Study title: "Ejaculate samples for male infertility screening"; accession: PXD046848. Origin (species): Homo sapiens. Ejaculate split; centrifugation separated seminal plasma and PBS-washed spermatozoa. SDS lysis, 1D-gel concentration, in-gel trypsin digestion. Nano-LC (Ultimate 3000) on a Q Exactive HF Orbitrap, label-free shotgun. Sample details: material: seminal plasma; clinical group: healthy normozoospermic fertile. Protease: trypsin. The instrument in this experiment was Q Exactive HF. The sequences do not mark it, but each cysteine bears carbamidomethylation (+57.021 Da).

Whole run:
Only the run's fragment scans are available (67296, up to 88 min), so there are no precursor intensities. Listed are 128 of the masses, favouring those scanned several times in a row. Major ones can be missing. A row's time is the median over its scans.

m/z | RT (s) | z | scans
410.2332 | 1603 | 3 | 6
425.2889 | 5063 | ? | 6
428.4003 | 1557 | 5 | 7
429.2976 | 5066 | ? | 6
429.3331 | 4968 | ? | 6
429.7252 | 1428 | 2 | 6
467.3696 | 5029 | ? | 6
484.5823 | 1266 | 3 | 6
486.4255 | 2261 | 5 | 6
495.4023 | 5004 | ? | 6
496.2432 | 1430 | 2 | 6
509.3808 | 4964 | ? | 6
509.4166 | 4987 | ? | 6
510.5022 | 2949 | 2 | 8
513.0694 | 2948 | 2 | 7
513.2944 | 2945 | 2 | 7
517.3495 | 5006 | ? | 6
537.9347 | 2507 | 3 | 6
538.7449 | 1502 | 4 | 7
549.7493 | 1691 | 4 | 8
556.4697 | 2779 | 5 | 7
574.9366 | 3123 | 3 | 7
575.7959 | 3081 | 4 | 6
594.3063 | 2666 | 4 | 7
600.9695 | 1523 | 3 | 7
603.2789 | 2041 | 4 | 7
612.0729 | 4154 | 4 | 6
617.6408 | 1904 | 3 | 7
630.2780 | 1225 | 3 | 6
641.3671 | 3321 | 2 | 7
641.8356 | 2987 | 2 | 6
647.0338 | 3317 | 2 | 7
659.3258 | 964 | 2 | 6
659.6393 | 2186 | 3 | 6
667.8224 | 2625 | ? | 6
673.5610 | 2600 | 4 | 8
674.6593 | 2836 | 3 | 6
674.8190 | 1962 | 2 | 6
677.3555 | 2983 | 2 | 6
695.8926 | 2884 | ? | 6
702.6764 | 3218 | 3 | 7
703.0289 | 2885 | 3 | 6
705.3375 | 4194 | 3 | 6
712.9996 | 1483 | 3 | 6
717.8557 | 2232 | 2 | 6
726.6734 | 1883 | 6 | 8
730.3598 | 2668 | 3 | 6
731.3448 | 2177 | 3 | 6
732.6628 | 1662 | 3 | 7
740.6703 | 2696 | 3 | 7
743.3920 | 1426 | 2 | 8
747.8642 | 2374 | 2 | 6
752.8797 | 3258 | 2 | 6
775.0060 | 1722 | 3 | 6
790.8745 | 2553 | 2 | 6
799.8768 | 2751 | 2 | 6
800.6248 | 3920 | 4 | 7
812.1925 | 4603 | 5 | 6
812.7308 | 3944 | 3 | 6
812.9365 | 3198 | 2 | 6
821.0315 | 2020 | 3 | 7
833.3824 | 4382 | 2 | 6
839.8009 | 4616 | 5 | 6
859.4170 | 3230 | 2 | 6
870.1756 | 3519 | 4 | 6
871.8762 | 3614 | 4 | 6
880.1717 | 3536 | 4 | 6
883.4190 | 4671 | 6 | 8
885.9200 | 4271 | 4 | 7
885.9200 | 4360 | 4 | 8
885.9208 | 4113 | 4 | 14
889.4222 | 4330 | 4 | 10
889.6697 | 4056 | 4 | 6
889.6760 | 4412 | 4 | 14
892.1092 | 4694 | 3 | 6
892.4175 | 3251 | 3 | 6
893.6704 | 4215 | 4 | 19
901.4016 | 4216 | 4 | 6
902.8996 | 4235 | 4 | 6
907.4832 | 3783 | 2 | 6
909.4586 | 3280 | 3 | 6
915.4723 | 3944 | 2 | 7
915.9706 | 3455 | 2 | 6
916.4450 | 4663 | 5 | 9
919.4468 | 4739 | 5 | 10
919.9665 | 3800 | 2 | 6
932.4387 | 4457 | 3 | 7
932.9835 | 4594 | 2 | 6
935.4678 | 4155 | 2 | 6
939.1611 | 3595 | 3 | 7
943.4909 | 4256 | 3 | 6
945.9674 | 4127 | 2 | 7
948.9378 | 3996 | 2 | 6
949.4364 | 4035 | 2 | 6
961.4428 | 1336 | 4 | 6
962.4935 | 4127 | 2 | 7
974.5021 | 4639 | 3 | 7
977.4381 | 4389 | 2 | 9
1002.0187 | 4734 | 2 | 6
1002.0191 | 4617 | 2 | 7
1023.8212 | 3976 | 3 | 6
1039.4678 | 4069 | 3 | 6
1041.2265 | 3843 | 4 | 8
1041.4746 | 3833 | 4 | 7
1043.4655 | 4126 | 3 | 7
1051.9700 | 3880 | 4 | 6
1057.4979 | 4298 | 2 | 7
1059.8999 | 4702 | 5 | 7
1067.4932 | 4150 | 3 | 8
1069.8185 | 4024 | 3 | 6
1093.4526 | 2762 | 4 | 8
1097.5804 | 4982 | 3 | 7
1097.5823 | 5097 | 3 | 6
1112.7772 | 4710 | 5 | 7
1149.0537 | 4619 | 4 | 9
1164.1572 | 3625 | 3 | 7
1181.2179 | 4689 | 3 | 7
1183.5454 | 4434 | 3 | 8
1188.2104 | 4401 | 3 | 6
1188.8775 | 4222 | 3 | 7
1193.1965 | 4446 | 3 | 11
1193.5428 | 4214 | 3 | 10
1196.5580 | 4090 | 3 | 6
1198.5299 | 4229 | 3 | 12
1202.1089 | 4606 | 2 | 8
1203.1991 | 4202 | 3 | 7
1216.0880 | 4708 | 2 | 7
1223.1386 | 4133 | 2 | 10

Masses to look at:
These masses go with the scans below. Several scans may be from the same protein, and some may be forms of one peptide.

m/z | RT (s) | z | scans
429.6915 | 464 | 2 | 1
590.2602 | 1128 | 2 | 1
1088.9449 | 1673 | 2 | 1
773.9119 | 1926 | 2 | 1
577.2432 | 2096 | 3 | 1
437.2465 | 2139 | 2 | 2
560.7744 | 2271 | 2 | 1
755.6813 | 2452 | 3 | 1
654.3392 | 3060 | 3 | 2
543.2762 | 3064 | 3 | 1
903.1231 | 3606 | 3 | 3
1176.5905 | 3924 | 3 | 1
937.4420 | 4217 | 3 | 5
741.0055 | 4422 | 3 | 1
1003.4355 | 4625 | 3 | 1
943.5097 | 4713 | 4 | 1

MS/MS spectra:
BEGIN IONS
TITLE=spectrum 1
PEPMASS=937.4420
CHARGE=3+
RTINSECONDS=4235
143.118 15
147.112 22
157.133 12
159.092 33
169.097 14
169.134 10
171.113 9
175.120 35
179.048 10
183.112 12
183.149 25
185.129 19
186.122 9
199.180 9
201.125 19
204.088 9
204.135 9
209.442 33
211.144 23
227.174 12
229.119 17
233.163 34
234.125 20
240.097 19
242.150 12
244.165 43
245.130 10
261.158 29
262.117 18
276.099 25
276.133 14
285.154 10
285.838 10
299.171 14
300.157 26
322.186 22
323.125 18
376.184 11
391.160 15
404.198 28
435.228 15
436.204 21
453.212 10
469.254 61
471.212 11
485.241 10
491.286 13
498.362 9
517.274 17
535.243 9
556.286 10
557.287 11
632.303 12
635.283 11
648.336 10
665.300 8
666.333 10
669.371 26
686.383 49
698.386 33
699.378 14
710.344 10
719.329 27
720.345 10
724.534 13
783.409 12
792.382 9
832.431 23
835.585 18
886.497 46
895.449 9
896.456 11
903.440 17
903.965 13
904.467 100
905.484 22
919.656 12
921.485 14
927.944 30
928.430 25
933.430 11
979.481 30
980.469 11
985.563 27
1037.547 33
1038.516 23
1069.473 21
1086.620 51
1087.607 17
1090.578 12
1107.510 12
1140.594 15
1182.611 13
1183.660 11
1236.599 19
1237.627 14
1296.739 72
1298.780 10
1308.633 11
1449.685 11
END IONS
Sequence: unassigned
Part of the spectrum fits: LFDSDPITVTVPVEVSR, charge 2, m/z 937.50; its peaks: 175.120 (y1), 261.158 (b2), 376.184 (b3), 686.383 (y6), 886.497 (y8), 985.563 (y9), 1086.620 (y10)

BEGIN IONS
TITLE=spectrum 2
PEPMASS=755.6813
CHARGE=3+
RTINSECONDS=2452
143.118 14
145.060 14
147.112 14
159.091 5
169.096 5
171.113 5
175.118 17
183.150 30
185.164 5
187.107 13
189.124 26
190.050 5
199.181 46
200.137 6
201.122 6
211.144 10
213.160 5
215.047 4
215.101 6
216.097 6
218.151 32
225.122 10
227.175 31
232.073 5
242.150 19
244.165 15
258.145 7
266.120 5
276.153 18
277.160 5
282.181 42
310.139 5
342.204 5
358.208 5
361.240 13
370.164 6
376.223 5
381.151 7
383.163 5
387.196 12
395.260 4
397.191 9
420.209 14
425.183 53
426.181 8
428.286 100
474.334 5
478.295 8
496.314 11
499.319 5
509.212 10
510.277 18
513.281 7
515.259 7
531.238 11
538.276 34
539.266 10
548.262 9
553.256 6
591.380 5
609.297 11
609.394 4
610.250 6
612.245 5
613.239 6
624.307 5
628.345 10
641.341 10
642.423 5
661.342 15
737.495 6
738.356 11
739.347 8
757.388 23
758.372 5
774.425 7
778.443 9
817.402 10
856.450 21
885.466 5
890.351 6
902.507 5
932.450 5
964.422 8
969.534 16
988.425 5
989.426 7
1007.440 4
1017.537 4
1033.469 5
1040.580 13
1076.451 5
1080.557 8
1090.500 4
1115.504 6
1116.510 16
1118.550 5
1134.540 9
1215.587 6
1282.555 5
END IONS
Sequence: ACCTTQNCNLALVELQPDR selected as M+2 (0.75) or ACCTTQN(+0.98)CNLALVELQPDR selected as M+1 (0.05) or ACCTTQNCN(+0.98)LALVELQPDR selected as M+1 (0.05)
Protein: Kunitz-type protease inhibitor 1 (SPINT1, O43278)
Peak annotations (top candidate): 175.118 (y1), 232.073 (b2), 387.196 (y3), 420.209 (y7-NH3++), 515.259 (y4), 628.345 (y5), 757.388 (y6), 856.450 (y7), 969.534 (y8), 1040.580 (y9)

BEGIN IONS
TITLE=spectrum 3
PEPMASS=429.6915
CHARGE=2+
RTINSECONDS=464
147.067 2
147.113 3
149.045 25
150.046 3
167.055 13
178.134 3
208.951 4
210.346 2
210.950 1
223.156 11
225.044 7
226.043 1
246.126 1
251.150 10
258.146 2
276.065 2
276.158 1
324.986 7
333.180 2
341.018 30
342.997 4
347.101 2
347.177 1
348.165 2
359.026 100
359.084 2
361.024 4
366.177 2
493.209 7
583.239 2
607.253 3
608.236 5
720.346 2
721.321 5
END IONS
Sequence: HLDDACK (0.98)
Protein: Ras-specific guanine nucleotide-releasing factor RalGPS1 (RALGPS1, Q5JS13)
Peak annotations: 147.113 (y1), 223.156 (a2), 251.150 (b2), 348.165 (b3-H2O), 366.177 (b3), 493.209 (y4), 608.236 (y5), 721.321 (y6)

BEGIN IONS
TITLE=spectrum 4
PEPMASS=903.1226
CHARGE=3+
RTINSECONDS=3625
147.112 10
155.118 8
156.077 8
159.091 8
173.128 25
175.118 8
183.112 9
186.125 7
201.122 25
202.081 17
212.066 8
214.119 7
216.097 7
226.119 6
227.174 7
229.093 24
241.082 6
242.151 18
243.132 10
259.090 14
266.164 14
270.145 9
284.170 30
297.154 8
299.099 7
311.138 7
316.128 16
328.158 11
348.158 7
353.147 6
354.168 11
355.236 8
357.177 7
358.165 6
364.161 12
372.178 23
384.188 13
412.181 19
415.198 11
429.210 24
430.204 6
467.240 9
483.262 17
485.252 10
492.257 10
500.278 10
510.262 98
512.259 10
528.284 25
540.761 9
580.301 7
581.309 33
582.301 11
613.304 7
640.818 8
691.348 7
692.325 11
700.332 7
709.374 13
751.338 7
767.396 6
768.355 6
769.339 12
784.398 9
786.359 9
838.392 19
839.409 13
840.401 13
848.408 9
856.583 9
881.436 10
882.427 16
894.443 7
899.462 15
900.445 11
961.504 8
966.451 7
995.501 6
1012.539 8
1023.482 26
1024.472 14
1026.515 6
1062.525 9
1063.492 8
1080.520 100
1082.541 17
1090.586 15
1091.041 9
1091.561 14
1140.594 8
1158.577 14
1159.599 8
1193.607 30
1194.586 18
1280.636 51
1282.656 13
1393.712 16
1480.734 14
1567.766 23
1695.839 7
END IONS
Sequence: LSNNVEELLQSSLSLGGQEQAPEHK (0.99)
Protein: Acrosin-binding protein (ACRBP, Q8NEB7)
Peak annotations: 147.112 (y1), 173.128 (a2), 183.112 (b2-H2O), 186.125 (internal-NV-CO), 201.122 (b2), 202.081 (internal-SN), 214.119 (internal-NV), 216.097 (internal-QS), 229.093 (internal-NN), 242.151 (internal-LQ), 266.164 (y2-H2O), 284.170 (y2), 297.154 (b3-H2O), 316.128 (internal-SNN), 354.168 (internal-EEL-H2O), 355.236 (internal-LLQ), 358.165 (internal-VEE), 364.161 (internal-PEH), 372.178 (internal-EEL), 412.181 (b4-NH3), 415.198 (internal-SNNV), 429.210 (b4), 492.257 (y4-H2O), 510.262 (y4), 528.284 (b5), 540.761 (y10++), 581.309 (y5), 640.818 (y12++), 691.348 (y6-H2O), 692.325 (y6-NH3), 709.374 (y6), 768.355 (b7-H2O), 769.339 (b7-NH3), 784.398 (y15++), 786.359 (b7), 838.392 (y7), 839.409 (y16-H2O++), 848.408 (y16++), 881.436 (b8-H2O), 882.427 (b8-NH3), 899.462 (b8), 961.504 (y18++), 966.451 (y8), 995.501 (b9-NH3), 1012.539 (b9), 1023.482 (y9), 1063.492 (y10-NH3), 1080.520 (y10), 1140.594 (b10), 1193.607 (y11), 1280.636 (y12), 1393.712 (y13), 1480.734 (y14), 1567.766 (y15), 1695.839 (y16)

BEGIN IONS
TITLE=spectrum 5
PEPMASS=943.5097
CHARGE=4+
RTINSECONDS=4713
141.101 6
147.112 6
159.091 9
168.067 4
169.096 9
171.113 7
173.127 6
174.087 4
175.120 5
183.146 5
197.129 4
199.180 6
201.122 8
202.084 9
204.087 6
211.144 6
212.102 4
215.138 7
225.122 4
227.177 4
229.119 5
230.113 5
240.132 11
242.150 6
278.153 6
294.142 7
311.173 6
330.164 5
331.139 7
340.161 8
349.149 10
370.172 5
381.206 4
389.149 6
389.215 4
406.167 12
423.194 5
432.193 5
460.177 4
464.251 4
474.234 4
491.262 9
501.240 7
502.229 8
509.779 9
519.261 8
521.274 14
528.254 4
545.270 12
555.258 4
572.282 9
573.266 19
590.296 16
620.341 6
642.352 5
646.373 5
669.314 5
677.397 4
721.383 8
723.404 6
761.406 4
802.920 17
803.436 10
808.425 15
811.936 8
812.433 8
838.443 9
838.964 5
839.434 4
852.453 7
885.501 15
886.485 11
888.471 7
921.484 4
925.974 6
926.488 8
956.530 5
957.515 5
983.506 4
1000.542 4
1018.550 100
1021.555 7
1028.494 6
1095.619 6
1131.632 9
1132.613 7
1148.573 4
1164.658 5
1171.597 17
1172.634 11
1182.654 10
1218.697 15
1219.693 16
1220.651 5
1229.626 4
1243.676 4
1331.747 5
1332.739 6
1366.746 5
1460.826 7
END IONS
Sequence: NSFGLAPAAPLQVHAPLSPNQTVEISLPLSTVGSVMK (0.99)
Protein: AP-1 complex subunit beta-1 (AP1B1, Q10567)
Peak annotations: 141.101 (internal-AP-CO), 147.112 (y1), 169.096 (internal-AP), 171.113 (internal-GL), 173.127 (internal-LS-CO), 174.087 (a2), 201.122 (internal-LS), 202.084 (b2), 211.144 (internal-PL), 212.102 (internal-PN), 229.119 (internal-VE), 230.113 (internal-QT), 240.132 (internal-APA), 242.150 (internal-LQ), 278.153 (y2), 311.173 (internal-APAA), 330.164 (internal-TVE), 331.139 (b3-H2O), 340.161 (internal-PNQ), 349.149 (b3), 389.149 (b4-NH3), 389.215 (internal-FGLA), 406.167 (b4), 464.251 (y4), 491.262 (a5), 501.240 (b5-H2O), 502.229 (b5-NH3), 509.779 (y10++), 519.261 (b5), 521.274 (y5), 572.282 (b6-H2O), 573.266 (b6-NH3), 590.296 (b6), 620.341 (y6), 721.383 (y7), 808.425 (y8), 886.485 (b18++), 926.488 (b10), 983.506 (b20-NH3++), 1000.542 (y19++), 1018.550 (y10), 1021.555 (b11-H2O), 1131.632 (y11), 1218.697 (y12), 1219.693 (y12 13C), 1220.651 (b24++), 1331.747 (y13), 1332.739 (y13 13C), 1366.746 (y26++), 1460.826 (y14)

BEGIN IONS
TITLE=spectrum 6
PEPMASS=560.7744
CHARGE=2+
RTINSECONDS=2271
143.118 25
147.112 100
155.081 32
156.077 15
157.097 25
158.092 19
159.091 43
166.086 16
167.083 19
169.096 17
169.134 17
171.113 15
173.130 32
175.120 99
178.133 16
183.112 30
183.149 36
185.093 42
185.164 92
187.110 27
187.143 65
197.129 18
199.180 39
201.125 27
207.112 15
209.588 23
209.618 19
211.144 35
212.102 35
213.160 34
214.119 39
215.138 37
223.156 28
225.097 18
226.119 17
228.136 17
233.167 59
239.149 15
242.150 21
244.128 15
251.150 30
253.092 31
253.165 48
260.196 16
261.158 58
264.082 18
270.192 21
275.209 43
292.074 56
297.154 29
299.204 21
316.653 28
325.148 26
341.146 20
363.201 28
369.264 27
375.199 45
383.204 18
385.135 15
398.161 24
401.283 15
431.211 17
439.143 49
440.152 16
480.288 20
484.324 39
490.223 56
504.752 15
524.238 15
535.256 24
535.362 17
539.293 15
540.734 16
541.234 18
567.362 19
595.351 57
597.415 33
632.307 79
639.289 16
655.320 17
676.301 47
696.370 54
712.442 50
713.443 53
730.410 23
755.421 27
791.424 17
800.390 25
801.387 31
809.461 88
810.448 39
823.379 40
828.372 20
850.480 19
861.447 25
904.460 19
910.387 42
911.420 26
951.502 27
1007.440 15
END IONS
Sequence: LPSFWN(+0.98)NNK (0.85) or LPSFWNN(+0.98)NK (0.10)
Protein: Carboxypeptidase M (CPM, P14384)
Peak annotations (top candidate): 147.112 (y1), 159.091 (W immonium), 183.149 (a2), 211.144 (b2), 244.128 (y2-NH3), 261.158 (y2), 375.199 (y3), 490.223 (y4), 676.301 (y5), 823.379 (y6), 1007.440 (y8)

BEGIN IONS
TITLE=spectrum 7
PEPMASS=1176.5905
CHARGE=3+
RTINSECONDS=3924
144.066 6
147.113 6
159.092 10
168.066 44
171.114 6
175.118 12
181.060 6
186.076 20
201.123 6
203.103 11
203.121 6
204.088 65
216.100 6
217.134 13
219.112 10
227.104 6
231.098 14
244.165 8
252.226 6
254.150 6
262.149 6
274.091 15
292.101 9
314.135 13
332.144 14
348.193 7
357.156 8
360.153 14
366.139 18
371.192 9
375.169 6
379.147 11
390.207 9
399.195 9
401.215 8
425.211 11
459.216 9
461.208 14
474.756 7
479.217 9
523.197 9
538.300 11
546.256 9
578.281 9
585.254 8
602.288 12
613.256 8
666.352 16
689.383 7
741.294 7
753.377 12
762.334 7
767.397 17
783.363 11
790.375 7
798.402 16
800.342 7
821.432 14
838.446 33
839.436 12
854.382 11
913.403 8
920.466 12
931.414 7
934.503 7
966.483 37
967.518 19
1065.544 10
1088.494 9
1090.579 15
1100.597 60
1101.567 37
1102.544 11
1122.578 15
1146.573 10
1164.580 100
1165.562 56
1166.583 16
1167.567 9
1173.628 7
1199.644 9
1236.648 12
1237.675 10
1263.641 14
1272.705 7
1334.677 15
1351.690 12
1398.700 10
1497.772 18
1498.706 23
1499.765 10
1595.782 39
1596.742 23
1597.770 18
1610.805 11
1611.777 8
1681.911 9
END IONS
Sequence: TETFVLSANLHGGALVASYPFDNGVQATGALYSR selected as M+1 (0.98)
Protein: Carboxypeptidase M (CPM, P14384)
Peak annotations: 175.118 (y1), 203.103 (a2), 231.098 (b2), 262.149 (y2), 314.135 (b3-H2O), 332.144 (b3), 348.193 (internal-TFV), 360.153 (internal-PFD), 399.195 (internal-NGVQ), 425.211 (y3), 461.208 (b4-H2O), 474.756 (y9-H2O++), 479.217 (b4), 538.300 (y4), 578.281 (b5), 666.352 (y6), 767.397 (y7), 798.402 (y15++), 838.446 (y8), 966.483 (y9), 1122.578 (y11), 1236.648 (y12), 1398.700 (b14), 1498.706 (y14), 1595.782 (y15), 1681.911 (b17)

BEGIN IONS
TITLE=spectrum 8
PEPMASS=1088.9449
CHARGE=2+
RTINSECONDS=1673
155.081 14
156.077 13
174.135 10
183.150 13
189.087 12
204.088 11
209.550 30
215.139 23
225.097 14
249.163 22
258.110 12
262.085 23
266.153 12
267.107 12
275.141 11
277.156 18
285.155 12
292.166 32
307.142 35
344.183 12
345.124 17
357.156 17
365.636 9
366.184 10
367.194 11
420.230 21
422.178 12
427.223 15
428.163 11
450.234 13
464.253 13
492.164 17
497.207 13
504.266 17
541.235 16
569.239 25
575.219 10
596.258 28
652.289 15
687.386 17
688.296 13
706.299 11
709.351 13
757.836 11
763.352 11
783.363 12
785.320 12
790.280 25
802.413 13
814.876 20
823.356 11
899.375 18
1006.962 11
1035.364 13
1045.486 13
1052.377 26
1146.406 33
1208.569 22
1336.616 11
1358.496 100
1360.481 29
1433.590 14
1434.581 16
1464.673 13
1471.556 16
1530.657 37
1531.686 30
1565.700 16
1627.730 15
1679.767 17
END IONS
Sequence: LTCTTELPDSCNTDFDCK (0.90)
Protein: WAP four-disulfide core domain protein 8 (WFDC8, Q8IUA0)
Peak annotations: 215.139 (b2), 307.142 (y2), 344.183 (internal-TEL), 357.156 (b3-H2O), 422.178 (y3), 569.239 (y4), 688.296 (b6-H2O), 706.299 (b6), 785.320 (y6), 1146.406 (y9), 1358.496 (y11), 1471.556 (y12)

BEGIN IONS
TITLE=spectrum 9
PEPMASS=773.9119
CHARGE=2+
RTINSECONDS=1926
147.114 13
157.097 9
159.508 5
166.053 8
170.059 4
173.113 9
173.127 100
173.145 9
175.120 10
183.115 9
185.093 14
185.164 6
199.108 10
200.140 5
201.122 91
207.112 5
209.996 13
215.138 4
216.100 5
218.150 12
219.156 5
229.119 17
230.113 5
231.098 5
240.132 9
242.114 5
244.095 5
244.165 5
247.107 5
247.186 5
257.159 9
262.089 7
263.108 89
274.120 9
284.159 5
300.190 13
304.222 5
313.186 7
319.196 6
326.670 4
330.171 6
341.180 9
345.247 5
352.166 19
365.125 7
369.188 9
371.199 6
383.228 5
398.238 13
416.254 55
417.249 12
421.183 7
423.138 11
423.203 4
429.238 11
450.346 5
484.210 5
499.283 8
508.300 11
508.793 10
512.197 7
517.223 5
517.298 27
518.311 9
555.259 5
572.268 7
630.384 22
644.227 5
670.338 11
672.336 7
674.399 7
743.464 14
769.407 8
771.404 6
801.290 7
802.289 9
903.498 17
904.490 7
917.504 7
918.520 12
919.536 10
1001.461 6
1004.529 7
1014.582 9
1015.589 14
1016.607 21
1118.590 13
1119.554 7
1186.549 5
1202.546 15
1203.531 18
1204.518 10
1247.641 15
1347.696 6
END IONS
Sequence: SIVENTCIITPTAK (0.99)
Protein: Acrosin-binding protein (ACRBP, Q8NEB7)
Peak annotations: 147.114 (y1), 173.127 (a2), 183.115 (b2-H2O), 200.140 (y2-H2O), 201.122 (b2), 218.150 (y2), 300.190 (b3), 319.196 (y3), 398.238 (y4-H2O), 416.254 (y4), 429.238 (b4), 499.283 (y5-H2O), 517.298 (y5), 630.384 (y6), 743.464 (y7), 903.498 (y8), 1004.529 (y9), 1118.590 (y10), 1247.641 (y11)

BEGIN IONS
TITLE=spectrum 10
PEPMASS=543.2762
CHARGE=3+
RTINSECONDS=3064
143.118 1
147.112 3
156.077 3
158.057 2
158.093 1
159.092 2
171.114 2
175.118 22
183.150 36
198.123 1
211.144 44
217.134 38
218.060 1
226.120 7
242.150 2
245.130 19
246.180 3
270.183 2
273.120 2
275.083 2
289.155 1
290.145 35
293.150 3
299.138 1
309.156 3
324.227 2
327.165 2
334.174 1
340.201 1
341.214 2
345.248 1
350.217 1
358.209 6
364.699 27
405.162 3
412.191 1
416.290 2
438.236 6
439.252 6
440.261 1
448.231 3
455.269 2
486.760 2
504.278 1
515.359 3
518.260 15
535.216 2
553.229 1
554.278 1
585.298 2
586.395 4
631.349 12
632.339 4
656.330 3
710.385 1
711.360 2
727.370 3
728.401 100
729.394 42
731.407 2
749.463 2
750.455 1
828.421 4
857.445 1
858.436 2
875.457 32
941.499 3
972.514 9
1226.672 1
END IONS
Sequence: IGGCWILTAAHCLR (0.90)
Protein: Complement factor I (CFI, P05156)
Peak annotations: 143.118 (a2), 158.093 (y1-NH3), 159.092 (W immonium), 171.114 (b2), 175.118 (y1), 293.150 (y4++), 448.231 (y3), 585.298 (y4), 656.330 (y5), 727.370 (y6), 828.421 (y7), 941.499 (y8), 972.514 (b9)

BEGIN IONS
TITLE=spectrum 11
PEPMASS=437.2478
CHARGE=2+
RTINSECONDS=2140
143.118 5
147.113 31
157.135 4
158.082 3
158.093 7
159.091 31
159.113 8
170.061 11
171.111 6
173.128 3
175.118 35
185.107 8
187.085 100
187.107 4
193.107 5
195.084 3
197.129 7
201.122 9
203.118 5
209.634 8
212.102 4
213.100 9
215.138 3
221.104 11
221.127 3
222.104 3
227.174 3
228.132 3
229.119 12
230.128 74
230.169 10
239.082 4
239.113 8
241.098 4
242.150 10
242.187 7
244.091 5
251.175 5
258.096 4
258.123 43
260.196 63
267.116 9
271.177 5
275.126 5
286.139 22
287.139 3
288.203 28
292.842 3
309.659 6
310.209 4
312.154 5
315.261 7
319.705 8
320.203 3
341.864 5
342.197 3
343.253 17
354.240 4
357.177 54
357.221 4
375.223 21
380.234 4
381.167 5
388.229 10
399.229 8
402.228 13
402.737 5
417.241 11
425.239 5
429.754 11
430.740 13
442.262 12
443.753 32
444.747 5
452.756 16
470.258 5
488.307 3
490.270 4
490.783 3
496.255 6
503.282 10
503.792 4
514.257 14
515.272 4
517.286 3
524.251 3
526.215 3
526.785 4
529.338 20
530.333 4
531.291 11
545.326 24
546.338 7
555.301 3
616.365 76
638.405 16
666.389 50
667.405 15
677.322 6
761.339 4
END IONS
Sequence: AWAGIDLK (0.90)
Protein: Kunitz-type protease inhibitor 1 (SPINT1, O43278)
Peak annotations: 147.113 (y1), 159.091 (W immonium), 230.128 (a2), 242.150 (internal-AGI), 242.187 (y2-H2O), 258.123 (b2), 260.196 (y2), 286.139 (internal-GID), 357.177 (internal-AGID), 375.223 (y3), 488.307 (y4), 545.326 (y5), 616.365 (y6)

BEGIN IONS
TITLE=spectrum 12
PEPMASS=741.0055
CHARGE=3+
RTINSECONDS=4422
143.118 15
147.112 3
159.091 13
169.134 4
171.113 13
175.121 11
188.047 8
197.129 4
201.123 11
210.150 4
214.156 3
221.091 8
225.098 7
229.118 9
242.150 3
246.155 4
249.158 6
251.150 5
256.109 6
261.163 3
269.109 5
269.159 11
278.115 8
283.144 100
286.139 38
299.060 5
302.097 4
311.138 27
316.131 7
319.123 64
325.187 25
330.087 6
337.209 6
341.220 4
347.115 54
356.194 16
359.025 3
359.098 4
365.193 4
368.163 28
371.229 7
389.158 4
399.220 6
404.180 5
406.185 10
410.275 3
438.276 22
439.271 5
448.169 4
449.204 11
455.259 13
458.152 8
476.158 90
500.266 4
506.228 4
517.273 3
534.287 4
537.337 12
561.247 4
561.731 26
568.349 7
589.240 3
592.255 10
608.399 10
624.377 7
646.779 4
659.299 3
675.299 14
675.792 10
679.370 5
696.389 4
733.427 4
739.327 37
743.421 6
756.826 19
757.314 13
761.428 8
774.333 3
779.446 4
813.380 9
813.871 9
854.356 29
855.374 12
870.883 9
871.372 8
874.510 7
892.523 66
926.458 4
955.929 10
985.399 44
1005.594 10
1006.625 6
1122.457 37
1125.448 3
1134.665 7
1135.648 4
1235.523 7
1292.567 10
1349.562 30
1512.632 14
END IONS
Sequence: FYGLDLYGGLHMDFWCAR (0.99)
Protein: Acrosin-binding protein (ACRBP, Q8NEB7)
Peak annotations: 159.091 (W immonium), 175.121 (y1), 246.155 (y2), 278.115 (internal-YGG), 283.144 (a2), 286.139 (internal-GLD), 311.138 (b2), 365.193 (internal-GGLH), 368.163 (b3), 389.158 (y3-NH3), 399.220 (internal-GLDL), 406.185 (y3), 449.204 (internal-YGLD), 561.731 (y8++), 592.255 (y4), 646.779 (y10++), 675.299 (y11++), 739.327 (y5), 756.826 (y12++), 813.380 (y13++), 854.356 (y6), 870.883 (y14++), 955.929 (y16++), 985.399 (y7), 1122.457 (y8), 1235.523 (y9), 1292.567 (y10), 1349.562 (y11), 1512.632 (y12)

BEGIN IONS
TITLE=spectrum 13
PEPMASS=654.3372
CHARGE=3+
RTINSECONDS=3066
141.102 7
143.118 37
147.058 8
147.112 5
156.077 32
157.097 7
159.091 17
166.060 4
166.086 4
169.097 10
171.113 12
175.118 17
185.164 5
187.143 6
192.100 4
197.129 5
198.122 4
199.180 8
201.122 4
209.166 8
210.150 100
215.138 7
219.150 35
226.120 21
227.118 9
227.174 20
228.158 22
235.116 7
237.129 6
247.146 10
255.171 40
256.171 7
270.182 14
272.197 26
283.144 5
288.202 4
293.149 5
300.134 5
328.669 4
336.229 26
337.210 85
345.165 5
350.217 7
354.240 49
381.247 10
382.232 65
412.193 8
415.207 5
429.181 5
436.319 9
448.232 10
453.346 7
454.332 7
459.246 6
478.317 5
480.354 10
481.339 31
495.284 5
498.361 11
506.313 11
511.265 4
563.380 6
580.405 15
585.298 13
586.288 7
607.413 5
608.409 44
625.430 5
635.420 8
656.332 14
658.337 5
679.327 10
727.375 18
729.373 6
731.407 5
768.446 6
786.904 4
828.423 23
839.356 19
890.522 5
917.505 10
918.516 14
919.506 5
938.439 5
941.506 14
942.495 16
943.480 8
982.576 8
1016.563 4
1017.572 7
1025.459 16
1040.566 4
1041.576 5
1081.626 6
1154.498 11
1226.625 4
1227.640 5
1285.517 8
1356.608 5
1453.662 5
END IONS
Compared with scan 10, the neutral mass is about 333.18 Da heavier. The peaks in common include that scan's y1, y3, y4, y4++, y5, y6, y7 and y8.
Sequence: GIYIGGCWILTAAHCLR (0.98)
Protein: Complement factor I (CFI, P05156)
Peak annotations: 143.118 (a2), 159.091 (W immonium), 171.113 (b2), 175.118 (y1), 288.202 (y2), 293.149 (y4++), 328.669 (y5++), 448.232 (y3), 585.298 (y4), 656.332 (y5), 727.375 (y6), 729.373 (y12++), 828.423 (y7), 941.506 (y8), 943.480 (y16-H2O++)

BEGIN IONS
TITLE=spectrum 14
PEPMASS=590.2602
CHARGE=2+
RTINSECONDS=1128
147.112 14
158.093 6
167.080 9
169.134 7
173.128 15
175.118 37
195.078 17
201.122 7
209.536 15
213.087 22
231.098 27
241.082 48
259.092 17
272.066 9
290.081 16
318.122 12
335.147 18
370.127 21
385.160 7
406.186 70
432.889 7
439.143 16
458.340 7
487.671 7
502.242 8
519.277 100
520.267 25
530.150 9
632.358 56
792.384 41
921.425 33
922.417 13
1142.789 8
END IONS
Sequence: EEECILACR (0.99)
Protein: Kunitz-type protease inhibitor 1 (SPINT1, O43278)
Peak annotations: 158.093 (y1-NH3), 175.118 (y1), 231.098 (a2), 241.082 (b2-H2O), 259.092 (b2), 290.081 (internal-EC), 318.122 (y2-NH3), 335.147 (y2), 370.127 (b3-H2O), 406.186 (y3), 502.242 (y4-NH3), 530.150 (b4-H2O), 632.358 (y5), 792.384 (y6), 921.425 (y7)

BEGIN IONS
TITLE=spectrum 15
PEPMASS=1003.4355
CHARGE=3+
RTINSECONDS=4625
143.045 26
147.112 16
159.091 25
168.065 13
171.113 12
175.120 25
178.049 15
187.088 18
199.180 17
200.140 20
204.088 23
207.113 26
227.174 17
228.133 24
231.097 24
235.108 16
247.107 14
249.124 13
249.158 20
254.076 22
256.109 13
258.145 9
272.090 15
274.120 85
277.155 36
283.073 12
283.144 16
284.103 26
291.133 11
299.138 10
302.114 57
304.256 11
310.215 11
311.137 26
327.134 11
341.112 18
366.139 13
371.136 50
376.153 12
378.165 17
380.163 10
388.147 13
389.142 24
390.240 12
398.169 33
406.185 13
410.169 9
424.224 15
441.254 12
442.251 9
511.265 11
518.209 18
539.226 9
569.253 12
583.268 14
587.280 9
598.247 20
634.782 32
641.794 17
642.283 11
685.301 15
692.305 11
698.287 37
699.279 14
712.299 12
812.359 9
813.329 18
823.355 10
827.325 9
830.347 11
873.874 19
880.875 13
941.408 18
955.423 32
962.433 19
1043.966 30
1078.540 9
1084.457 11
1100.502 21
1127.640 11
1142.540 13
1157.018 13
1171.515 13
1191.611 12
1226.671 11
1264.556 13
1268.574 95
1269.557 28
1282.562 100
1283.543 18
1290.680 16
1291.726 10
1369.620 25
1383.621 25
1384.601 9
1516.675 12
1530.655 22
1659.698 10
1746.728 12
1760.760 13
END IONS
Sequence: none found

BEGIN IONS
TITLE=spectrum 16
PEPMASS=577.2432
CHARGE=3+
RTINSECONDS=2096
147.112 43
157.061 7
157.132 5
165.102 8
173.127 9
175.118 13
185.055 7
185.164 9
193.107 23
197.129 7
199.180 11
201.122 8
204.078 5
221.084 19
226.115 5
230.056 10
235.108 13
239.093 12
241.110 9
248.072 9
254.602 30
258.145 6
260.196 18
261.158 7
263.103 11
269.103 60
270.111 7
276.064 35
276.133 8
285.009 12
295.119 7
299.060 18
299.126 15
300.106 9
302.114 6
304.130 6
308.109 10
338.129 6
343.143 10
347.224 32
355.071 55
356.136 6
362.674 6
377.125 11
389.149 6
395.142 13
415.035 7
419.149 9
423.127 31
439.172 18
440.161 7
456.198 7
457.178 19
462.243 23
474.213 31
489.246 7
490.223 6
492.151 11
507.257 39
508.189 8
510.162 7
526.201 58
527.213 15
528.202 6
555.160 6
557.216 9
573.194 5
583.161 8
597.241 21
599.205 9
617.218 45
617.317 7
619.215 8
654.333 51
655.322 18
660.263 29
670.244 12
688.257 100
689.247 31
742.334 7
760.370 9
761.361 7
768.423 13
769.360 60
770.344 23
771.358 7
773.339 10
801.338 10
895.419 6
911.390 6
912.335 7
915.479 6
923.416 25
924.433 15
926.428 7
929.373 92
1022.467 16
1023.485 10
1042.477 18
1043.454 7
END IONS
Sequence: HMSTCALCDFCSLK (0.99)
Protein: Acrosin-binding protein (ACRBP, Q8NEB7)
Peak annotations: 147.112 (y1), 173.127 (internal-SL-CO), 201.122 (internal-SL), 235.108 (internal-DF-CO), 241.110 (a2), 260.196 (y2), 263.103 (internal-DF), 269.103 (b2), 276.064 (internal-CD), 300.106 (b5-H2O++), 338.129 (b3-H2O), 347.224 (y3), 356.136 (b3), 389.149 (internal-LCD), 439.172 (b4-H2O), 456.198 (y7-H2O++), 457.178 (b4), 489.246 (y4-H2O), 507.257 (y4), 510.162 (internal-DFCS), 583.161 (internal-CDFC), 599.205 (b5-H2O), 617.218 (b5), 654.333 (y5), 670.244 (b6-H2O), 688.257 (b6), 769.360 (y6), 773.339 (a7), 801.338 (b7), 911.390 (y7-H2O), 929.373 (y7), 1042.477 (y8)

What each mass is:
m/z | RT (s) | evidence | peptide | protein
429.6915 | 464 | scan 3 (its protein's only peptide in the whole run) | HLDDACK | RALGPS1 (rests on one peptide)
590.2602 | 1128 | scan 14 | EEECILACR | SPINT1
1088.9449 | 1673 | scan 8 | LTCTTELPDSCNTDFDCK | WFDC8
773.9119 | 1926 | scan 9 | SIVENTCIITPTAK | ACRBP
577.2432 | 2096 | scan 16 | HMSTCALCDFCSLK | ACRBP
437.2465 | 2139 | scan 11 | AWAGIDLK | SPINT1
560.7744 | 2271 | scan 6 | LPSFWN(+0.98)NNK (site uncertain) | CPM
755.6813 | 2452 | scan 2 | ACCTTQNCNLALVELQPDR selected as M+2 (uncertain) | SPINT1
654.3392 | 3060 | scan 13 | GIYIGGCWILTAAHCLR | CFI
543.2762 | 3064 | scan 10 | IGGCWILTAAHCLR | CFI
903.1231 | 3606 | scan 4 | LSNNVEELLQSSLSLGGQEQAPEHK | ACRBP
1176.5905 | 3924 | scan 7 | TETFVLSANLHGGALVASYPFDNGVQATGALYSR selected as M+1 | CPM
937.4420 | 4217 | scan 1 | no label | -
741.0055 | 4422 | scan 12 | FYGLDLYGGLHMDFWCAR | ACRBP
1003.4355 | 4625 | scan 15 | no label | -
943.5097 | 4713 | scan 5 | NSFGLAPAAPLQVHAPLSPNQTVEISLPLSTVGSVMK | AP1B1

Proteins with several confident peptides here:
- Scans 2, 11 and 14: 3 peptides of Kunitz-type protease inhibitor 1 (SPINT1, O43278). These scans cover residues 90-108, 165-172 and 293-301 of its 529 residues.
- Scans 4, 9, 12 and 16: 4 peptides of Acrosin-binding protein (ACRBP, Q8NEB7). These scans cover residues 172-196, 331-344, 368-381 and 428-445 of its 543 residues.
- Scans 6 and 7: 2 peptides of Carboxypeptidase M (CPM, P14384). These scans cover residues 180-213 and 293-301 of its 443 residues.
- Scans 10 and 13: 2 peptides of Complement factor I (CFI, P05156). These scans cover residues 367-383 of its 583 residues.